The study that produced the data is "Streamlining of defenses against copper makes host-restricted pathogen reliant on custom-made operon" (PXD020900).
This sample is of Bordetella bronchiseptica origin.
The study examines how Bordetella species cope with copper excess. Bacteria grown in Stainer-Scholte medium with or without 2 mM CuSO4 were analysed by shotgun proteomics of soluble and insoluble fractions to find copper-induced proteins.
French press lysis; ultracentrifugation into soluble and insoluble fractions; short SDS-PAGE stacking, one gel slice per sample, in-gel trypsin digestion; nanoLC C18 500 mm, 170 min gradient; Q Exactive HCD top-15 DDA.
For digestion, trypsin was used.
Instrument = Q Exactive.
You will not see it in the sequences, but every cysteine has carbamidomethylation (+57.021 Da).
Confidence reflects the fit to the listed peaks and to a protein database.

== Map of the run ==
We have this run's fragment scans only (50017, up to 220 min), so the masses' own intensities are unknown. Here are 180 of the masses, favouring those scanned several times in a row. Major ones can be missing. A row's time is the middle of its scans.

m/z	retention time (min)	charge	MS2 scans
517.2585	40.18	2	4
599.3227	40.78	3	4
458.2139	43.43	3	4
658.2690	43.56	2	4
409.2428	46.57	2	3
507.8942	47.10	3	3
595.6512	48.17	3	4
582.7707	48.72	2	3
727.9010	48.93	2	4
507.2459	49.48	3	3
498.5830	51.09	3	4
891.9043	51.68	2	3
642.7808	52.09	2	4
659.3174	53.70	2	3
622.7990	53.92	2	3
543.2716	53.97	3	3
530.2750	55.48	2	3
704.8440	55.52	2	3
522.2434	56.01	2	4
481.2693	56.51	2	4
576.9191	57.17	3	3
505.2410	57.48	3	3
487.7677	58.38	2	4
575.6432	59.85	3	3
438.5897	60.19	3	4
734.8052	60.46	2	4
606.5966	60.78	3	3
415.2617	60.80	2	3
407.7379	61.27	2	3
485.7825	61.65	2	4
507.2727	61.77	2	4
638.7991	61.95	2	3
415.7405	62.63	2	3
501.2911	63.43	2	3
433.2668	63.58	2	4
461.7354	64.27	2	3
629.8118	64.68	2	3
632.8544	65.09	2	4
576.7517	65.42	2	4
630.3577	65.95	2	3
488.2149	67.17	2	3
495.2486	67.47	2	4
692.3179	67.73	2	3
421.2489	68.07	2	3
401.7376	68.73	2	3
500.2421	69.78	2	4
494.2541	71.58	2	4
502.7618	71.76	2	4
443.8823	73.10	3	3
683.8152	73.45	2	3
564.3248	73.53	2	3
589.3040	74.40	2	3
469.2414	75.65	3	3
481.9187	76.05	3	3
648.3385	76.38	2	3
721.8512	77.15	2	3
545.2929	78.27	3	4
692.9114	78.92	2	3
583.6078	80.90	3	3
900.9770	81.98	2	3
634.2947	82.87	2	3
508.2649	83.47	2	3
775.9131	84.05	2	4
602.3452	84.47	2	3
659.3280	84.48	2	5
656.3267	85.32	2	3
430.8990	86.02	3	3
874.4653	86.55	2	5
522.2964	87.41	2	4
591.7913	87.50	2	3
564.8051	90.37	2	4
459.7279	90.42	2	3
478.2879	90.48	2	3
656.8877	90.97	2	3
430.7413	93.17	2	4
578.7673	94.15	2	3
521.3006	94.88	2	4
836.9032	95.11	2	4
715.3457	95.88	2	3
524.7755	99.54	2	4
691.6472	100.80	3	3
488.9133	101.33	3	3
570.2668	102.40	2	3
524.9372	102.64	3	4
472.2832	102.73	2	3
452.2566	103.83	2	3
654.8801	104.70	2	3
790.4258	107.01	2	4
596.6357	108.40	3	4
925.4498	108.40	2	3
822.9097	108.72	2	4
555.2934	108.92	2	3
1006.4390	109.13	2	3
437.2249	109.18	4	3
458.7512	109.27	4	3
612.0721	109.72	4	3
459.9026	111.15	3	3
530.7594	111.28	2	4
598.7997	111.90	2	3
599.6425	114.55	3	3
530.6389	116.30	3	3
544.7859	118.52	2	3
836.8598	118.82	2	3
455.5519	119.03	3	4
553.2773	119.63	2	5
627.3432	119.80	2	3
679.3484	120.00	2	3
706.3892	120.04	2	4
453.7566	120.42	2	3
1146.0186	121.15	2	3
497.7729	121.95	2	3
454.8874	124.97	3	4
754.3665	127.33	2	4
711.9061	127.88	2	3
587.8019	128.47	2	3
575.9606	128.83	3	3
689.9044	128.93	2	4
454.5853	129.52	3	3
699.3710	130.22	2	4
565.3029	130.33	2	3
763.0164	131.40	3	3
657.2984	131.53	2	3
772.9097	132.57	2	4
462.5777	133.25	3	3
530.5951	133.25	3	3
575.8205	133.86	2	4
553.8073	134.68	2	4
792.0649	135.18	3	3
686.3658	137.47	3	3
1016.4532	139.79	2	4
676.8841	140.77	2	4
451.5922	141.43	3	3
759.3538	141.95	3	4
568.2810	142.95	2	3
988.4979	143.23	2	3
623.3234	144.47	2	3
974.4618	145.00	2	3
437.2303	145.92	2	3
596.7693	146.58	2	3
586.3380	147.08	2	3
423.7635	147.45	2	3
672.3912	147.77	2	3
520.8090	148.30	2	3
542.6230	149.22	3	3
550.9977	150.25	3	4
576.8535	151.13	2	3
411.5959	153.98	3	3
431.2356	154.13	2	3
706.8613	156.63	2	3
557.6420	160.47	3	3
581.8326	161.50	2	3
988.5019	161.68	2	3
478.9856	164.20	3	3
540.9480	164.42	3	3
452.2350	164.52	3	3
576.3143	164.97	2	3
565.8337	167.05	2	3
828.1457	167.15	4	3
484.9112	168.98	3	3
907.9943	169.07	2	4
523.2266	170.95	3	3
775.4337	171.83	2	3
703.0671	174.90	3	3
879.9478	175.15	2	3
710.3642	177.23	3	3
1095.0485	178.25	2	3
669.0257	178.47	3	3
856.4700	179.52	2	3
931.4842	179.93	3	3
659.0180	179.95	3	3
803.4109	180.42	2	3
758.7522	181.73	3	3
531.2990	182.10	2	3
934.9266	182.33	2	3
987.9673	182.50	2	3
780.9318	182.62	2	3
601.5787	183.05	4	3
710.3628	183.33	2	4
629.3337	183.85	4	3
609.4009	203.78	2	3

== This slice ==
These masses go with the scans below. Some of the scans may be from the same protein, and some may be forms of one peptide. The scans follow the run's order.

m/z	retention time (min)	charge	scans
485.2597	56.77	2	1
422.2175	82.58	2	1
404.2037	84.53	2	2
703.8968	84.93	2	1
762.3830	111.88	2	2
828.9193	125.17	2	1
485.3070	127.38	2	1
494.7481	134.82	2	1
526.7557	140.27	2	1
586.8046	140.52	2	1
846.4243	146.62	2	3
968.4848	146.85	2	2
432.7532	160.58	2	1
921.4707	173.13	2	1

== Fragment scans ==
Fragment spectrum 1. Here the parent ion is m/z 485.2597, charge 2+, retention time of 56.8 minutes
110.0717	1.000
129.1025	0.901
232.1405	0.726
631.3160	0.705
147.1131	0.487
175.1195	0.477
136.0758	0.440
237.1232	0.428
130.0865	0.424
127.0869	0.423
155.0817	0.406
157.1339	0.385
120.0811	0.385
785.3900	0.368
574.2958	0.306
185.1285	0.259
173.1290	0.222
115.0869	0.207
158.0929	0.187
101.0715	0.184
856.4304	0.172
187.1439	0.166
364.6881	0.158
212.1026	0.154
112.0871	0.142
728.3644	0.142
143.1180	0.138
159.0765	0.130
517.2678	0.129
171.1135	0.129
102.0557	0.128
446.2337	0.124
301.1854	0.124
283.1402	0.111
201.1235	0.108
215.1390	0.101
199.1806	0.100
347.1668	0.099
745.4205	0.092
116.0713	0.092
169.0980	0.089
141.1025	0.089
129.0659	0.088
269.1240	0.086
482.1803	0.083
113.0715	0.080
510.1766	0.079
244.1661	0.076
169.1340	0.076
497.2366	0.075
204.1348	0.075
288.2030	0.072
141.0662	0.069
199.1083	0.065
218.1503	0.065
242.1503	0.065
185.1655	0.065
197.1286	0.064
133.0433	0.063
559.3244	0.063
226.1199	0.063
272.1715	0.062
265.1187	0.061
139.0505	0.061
Ions assigned: immonium R-NH3 = 112.0871; a2 = 157.1339; y1-NH3 = 158.0929; y1 = 175.1195; b2 = 185.1285; int GPG = 212.1026; int AGP = 226.1199; y2 = 232.1405; b3 = 242.1503; int GPGG = 269.1240; int AGPG = 283.1402; y3 = 347.1668; y8²⁺ = 364.6881; y4 = 446.2337; int PGGAVD = 497.2366; y5 = 517.2678; y6 = 574.2958; y7 = 631.3160; y8 = 728.3644; y9 = 785.3900; y10 = 856.4304
First choice: LAGPGGAVDGR, 99%

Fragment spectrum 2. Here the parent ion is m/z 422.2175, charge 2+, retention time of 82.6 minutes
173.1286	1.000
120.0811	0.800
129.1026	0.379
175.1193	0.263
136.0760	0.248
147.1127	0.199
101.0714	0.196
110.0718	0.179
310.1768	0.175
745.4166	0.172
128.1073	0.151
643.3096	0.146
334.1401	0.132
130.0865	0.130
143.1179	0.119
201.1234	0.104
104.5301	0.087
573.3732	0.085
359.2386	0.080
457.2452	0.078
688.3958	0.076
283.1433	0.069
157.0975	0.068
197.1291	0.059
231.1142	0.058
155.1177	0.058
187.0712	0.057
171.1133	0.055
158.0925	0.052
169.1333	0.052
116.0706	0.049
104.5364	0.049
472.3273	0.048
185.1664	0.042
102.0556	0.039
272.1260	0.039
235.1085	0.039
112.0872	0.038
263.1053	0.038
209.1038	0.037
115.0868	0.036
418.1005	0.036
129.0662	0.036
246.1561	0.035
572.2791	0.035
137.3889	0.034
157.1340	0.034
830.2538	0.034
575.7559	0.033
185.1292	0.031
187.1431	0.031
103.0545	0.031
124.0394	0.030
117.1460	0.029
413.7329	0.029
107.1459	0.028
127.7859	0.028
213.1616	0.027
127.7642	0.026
Ions assigned: immonium F = 120.0811; y1-H2O = 129.1026; y1-NH3 = 130.0865; immonium Y = 136.0760; int VA-CO = 143.1179; y1 = 147.1127; int VA = 171.1133; a2 = 173.1286; int AD = 187.0712; b2 = 201.1234; int DF-CO = 235.1085; int DF = 263.1053; y2 = 310.1768; int ADF = 334.1401; y3 = 457.2452; y5 = 643.3096
First choice: TVADFYK, 99%

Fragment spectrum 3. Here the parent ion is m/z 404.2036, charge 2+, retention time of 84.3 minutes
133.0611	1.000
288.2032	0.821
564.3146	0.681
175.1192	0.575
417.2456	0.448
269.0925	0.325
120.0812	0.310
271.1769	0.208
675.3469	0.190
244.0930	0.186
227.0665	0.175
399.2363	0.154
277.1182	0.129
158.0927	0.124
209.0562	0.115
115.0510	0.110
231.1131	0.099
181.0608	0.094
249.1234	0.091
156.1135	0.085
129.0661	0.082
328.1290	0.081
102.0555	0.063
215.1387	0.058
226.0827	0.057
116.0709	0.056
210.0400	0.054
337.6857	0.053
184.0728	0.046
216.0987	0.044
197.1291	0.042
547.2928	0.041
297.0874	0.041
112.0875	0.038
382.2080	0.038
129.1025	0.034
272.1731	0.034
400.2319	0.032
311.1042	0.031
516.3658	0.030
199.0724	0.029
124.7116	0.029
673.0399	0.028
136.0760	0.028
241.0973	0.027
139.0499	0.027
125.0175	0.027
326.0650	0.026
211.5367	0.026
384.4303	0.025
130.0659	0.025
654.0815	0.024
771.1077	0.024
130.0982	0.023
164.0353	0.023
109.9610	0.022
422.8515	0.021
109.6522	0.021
Ions assigned: nothing assigned
First choice: no reliable match

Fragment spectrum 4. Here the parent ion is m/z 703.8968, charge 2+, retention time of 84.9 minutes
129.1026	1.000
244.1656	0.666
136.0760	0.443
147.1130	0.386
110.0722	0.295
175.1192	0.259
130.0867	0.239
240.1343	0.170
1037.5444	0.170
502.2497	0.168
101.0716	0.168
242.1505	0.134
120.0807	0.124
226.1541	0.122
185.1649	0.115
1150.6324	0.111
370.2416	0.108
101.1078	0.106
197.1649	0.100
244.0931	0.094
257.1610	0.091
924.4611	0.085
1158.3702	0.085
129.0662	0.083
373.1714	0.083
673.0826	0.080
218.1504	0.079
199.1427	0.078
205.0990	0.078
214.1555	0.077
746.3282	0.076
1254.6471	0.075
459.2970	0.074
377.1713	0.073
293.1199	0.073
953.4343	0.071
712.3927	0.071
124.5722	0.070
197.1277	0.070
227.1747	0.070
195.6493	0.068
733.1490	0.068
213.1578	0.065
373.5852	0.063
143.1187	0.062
Ions assigned: immonium Q = 101.0716; a1 = 101.1078; y1-H2O = 129.1026; y1-NH3 = 130.0867; immonium Y = 136.0760; y1 = 147.1130; y2-H2O = 226.1541; b2-NH3 = 240.1343; y2 = 244.1656; b2 = 257.1610; b3 = 370.2416; y8 = 924.4611; y9 = 1037.5444; y10 = 1150.6324
First choice: KQIIITSDTYPK, 90%

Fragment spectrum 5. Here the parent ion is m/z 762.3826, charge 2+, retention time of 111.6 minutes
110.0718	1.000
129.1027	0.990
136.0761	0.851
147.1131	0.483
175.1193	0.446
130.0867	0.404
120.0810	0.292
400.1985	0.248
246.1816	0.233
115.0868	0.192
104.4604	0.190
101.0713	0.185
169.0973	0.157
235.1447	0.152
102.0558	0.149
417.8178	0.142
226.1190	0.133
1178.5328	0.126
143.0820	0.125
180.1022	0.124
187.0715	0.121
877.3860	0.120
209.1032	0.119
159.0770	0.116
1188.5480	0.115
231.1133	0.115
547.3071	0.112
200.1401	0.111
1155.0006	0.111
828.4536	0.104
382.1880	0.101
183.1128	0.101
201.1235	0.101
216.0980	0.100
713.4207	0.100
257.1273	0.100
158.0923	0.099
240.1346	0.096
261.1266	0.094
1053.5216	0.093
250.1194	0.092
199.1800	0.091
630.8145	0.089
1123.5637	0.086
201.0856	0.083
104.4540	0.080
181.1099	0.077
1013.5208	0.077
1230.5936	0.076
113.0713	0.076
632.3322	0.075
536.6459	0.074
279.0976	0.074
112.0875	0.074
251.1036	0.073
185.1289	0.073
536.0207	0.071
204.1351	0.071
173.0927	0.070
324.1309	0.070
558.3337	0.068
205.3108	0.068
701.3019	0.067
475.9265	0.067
Ions assigned: immonium Q = 101.0713; immonium H = 110.0718; y1-H2O = 129.1027; y1-NH3 = 130.0867; immonium Y = 136.0761; y1 = 147.1131; a2 = 235.1447; y2 = 246.1816; int HAD = 324.1309; b3-H2O = 382.1880; b3 = 400.1985; y5 = 547.3071; y11²⁺ = 630.8145; b7 = 877.3860; y10 = 1123.5637
First choice: YVHADQYVSDVVK picked at isotope +1, 99%

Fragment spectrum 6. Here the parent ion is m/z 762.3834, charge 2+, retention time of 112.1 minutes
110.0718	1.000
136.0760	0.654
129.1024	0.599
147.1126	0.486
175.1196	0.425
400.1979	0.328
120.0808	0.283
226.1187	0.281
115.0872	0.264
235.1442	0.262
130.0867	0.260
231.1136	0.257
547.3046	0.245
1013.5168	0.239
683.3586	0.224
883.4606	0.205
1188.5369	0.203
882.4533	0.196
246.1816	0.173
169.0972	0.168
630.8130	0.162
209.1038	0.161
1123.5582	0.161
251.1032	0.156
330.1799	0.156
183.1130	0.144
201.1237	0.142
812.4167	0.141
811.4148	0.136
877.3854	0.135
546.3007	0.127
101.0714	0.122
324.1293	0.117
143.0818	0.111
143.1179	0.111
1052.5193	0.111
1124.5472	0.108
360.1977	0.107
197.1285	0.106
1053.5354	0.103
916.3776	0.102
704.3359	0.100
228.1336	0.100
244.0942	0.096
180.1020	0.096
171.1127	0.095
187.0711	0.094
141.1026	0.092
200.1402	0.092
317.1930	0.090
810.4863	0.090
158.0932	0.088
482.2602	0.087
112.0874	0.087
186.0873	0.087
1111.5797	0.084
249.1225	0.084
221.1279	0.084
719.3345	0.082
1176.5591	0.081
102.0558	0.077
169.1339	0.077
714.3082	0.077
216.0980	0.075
Ions assigned: immonium Q = 101.0714; immonium H = 110.0718; y1-H2O = 129.1024; y1-NH3 = 130.0867; immonium Y = 136.0760; y1 = 147.1126; a2 = 235.1442; y2 = 246.1816; int HAD = 324.1293; b3 = 400.1979; y5 = 547.3046; y11²⁺ = 630.8130; b6 = 714.3082; b7 = 877.3854; y9 = 1052.5193; y10 = 1123.5582
First choice: YVHADQYVSDVVK picked at isotope +1, 99%

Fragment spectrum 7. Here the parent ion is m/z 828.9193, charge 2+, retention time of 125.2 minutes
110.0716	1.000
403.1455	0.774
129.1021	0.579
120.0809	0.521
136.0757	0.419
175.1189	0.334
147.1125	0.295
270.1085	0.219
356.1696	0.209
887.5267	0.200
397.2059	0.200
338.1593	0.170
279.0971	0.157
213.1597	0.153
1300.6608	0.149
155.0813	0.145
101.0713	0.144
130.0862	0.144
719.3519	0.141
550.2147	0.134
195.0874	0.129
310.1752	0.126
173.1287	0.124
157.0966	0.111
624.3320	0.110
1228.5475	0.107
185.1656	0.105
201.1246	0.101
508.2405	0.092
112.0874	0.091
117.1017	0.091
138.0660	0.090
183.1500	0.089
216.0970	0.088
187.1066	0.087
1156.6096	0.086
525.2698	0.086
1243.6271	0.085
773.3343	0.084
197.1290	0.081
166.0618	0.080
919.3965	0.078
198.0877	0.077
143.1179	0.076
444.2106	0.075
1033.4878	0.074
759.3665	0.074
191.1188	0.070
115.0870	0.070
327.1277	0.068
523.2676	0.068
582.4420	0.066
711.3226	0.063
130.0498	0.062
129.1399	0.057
Ions assigned: immonium Q = 101.0713; immonium H = 110.0716; immonium F = 120.0809; y1-H2O = 129.1021; y1-NH3 = 130.0862; immonium Y = 136.0757; y1 = 147.1125; int IV-CO = 185.1656; a2 = 191.1188; int HG = 195.0874; int SQ-H2O = 198.0877; int IV = 213.1597; int SQ = 216.0970; y2 = 310.1752; b3-H2O = 338.1593; b3 = 356.1696; y3 = 397.2059; y4-NH3 = 508.2405; y4 = 525.2698; y5 = 624.3320; y13²⁺ = 719.3519; b8-H2O = 773.3343; b9 = 919.3965; y10 = 1156.6096; y11 = 1243.6271; y12 = 1300.6608
First choice: AFHGSGFSQIVQSYK picked at isotope +1, 99%

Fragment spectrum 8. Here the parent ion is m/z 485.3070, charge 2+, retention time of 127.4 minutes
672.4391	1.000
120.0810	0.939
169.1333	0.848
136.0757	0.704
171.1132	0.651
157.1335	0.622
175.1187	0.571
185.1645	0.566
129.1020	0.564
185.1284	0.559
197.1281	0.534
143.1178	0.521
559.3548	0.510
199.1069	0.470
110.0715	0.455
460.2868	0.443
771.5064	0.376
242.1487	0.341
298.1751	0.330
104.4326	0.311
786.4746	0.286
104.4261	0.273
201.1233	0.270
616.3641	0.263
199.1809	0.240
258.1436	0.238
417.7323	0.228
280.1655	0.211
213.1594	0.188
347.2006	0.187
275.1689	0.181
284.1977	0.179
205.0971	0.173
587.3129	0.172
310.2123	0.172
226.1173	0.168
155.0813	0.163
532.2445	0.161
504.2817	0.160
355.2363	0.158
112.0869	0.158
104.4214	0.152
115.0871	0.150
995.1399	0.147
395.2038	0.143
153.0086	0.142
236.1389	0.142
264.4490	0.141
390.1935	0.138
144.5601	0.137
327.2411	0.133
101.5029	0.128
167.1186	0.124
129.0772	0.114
Ions assigned: immonium R-NH3 = 112.0869; a2 = 171.1132; y1 = 175.1187; b2 = 199.1069; b3-H2O = 280.1655; b3 = 298.1751; int PVL = 310.2123; y3 = 347.2006; y4 = 460.2868; y5 = 559.3548; y6 = 672.4391; y7 = 771.5064
First choice: TPVLVLTAR, 99%

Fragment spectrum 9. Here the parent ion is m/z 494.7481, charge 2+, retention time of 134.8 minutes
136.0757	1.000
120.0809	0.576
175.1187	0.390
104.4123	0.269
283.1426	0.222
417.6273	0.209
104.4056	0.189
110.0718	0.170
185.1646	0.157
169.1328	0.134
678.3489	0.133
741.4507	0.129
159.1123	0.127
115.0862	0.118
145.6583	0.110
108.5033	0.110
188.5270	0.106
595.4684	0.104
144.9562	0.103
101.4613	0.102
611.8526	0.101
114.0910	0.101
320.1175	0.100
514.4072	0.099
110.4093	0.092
Ions assigned: nothing assigned
First choice: no confident match

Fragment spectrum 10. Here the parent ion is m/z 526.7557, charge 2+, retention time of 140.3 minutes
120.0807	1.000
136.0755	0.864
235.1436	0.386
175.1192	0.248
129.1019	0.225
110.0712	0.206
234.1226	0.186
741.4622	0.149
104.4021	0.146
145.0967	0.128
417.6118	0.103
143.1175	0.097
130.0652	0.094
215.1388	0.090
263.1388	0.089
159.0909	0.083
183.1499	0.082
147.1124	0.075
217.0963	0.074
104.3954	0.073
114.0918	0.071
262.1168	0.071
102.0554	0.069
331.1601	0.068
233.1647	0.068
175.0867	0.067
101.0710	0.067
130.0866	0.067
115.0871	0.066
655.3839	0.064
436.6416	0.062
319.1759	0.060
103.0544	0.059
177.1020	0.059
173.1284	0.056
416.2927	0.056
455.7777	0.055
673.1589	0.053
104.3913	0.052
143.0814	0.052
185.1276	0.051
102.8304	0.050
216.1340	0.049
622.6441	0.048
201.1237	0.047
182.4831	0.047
Ions assigned: nothing assigned
First choice: not identified

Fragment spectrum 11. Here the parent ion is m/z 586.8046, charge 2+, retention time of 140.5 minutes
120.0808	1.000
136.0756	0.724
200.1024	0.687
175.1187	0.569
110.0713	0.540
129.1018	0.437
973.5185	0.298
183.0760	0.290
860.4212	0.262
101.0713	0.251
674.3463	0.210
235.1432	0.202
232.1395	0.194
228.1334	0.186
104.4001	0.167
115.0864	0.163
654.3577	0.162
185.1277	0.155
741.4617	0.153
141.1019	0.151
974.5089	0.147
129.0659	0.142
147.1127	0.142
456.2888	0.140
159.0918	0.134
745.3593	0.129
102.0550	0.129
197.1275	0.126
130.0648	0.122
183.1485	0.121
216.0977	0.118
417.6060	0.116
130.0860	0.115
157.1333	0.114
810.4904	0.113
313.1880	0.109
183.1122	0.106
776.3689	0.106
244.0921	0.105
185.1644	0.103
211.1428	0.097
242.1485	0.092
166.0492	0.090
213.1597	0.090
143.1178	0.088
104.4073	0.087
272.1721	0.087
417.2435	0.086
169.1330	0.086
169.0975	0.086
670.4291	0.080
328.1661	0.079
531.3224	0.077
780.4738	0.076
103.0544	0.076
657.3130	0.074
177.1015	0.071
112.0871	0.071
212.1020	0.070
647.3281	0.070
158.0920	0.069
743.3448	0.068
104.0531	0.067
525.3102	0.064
Ions assigned: immonium Q = 101.0713; immonium E = 102.0550; immonium R-NH3 = 112.0871; y1-NH3 = 158.0920; immonium W = 159.0918; y1 = 175.1187; b2-NH3 = 183.0760; b2 = 200.1024; b3 = 313.1880; y3 = 417.2435; y5-NH3 = 657.3130; y5 = 674.3463; y6 = 860.4212; y7 = 973.5185
First choice: AQLWQEIER, 99%

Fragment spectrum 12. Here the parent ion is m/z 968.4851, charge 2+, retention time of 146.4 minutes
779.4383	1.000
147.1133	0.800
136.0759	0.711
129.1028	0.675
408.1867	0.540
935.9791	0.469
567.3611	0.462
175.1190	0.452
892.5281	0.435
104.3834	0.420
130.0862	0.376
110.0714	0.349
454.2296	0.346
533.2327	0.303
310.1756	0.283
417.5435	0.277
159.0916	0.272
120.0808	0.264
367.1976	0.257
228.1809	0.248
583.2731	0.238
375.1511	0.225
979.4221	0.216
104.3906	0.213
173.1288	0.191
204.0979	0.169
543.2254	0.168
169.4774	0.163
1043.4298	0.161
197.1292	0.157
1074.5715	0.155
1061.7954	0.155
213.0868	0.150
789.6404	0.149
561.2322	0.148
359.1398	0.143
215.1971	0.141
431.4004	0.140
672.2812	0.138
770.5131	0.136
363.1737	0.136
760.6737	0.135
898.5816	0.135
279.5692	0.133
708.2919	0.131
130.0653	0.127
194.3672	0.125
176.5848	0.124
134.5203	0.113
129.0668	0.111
Ions assigned: nothing assigned
First choice: unassigned

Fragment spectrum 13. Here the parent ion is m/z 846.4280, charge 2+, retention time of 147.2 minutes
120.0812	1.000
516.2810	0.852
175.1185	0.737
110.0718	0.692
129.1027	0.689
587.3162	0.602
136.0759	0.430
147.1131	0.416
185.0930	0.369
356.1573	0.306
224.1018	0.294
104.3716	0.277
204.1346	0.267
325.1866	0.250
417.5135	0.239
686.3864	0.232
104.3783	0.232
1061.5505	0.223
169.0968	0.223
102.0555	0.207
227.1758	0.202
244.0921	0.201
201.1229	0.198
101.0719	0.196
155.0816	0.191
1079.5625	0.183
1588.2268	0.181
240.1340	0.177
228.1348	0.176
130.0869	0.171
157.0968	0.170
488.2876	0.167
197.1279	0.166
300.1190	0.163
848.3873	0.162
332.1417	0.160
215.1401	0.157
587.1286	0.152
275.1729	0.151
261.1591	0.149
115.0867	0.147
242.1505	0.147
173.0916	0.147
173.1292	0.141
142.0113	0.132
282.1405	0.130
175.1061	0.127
Ions assigned: nothing assigned
First choice: none found

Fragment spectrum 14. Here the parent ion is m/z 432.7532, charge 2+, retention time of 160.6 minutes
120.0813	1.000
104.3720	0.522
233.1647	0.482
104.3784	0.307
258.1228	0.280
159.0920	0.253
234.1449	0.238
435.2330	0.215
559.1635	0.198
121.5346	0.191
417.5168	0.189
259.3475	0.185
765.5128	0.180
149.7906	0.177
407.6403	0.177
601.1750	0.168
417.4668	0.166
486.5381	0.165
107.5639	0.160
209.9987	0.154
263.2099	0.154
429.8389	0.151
Ions assigned: nothing assigned
First choice: unassigned

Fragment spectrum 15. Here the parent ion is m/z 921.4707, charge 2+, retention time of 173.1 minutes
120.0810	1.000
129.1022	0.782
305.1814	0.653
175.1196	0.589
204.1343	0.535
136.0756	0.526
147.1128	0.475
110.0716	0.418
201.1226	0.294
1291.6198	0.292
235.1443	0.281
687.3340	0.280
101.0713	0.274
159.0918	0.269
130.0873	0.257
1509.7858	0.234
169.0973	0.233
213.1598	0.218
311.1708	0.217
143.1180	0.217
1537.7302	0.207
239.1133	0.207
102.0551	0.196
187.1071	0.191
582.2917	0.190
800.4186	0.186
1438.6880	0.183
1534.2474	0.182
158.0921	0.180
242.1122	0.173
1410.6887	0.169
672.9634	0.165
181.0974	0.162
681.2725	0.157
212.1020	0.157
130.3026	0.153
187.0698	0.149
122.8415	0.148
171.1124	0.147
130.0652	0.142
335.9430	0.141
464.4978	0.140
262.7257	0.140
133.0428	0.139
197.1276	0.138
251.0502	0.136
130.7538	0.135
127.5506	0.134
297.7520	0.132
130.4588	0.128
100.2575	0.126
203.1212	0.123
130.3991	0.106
Ions assigned: immonium E = 102.0551; immonium F = 120.0810; y1-H2O = 129.1022; y1-NH3 = 130.0873; y1 = 147.1128; y2-NH3 = 187.1071; y2 = 204.1343; y3 = 305.1814; b6 = 687.3340; b7 = 800.4186; b11 = 1291.6198; a12 = 1410.6887; b12 = 1438.6880; b13 = 1537.7302
First choice: SRLNTDLTFENFVTGK, 90%

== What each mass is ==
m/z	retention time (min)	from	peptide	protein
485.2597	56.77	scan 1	LAGPGGAVDGR	rlmE
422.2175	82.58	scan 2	TVADFYK	dnaA
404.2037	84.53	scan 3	not assigned	-
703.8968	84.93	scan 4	KQIIITSDTYPK	dnaA
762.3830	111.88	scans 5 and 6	YVHADQYVSDVVK picked at isotope +1	dnaA
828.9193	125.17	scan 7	AFHGSGFSQIVQSYK picked at isotope +1	rlmE
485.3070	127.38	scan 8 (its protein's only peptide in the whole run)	TPVLVLTAR	Response regulator receiver domain protein (A0ABR4RH23) (rests on one peptide)
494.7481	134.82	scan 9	not assigned	-
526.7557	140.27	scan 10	not assigned	-
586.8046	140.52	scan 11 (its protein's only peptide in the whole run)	AQLWQEIER	Glutathione S-transferase, N-terminal domain protein (A0ABR4RJN5) (rests on one peptide)
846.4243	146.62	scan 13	not assigned	-
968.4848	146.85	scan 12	not assigned	-
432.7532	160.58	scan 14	not assigned	-
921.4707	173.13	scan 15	SRLNTDLTFENFVTGK	dnaA

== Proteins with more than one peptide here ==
- Scans 1 and 7: 2 peptides of Ribosomal RNA large subunit methyltransferase E (rlmE, Q7WMD3). These scans cover residues 70-80 and 167-181 of its 210 residues.
- Scans 2, 4, 5, 6 and 15: 4 peptides of Chromosomal replication initiator protein DnaA (dnaA, Q7WDJ9). These scans cover residues 142-157, 212-224, 274-285 and 395-401 of its 480 residues.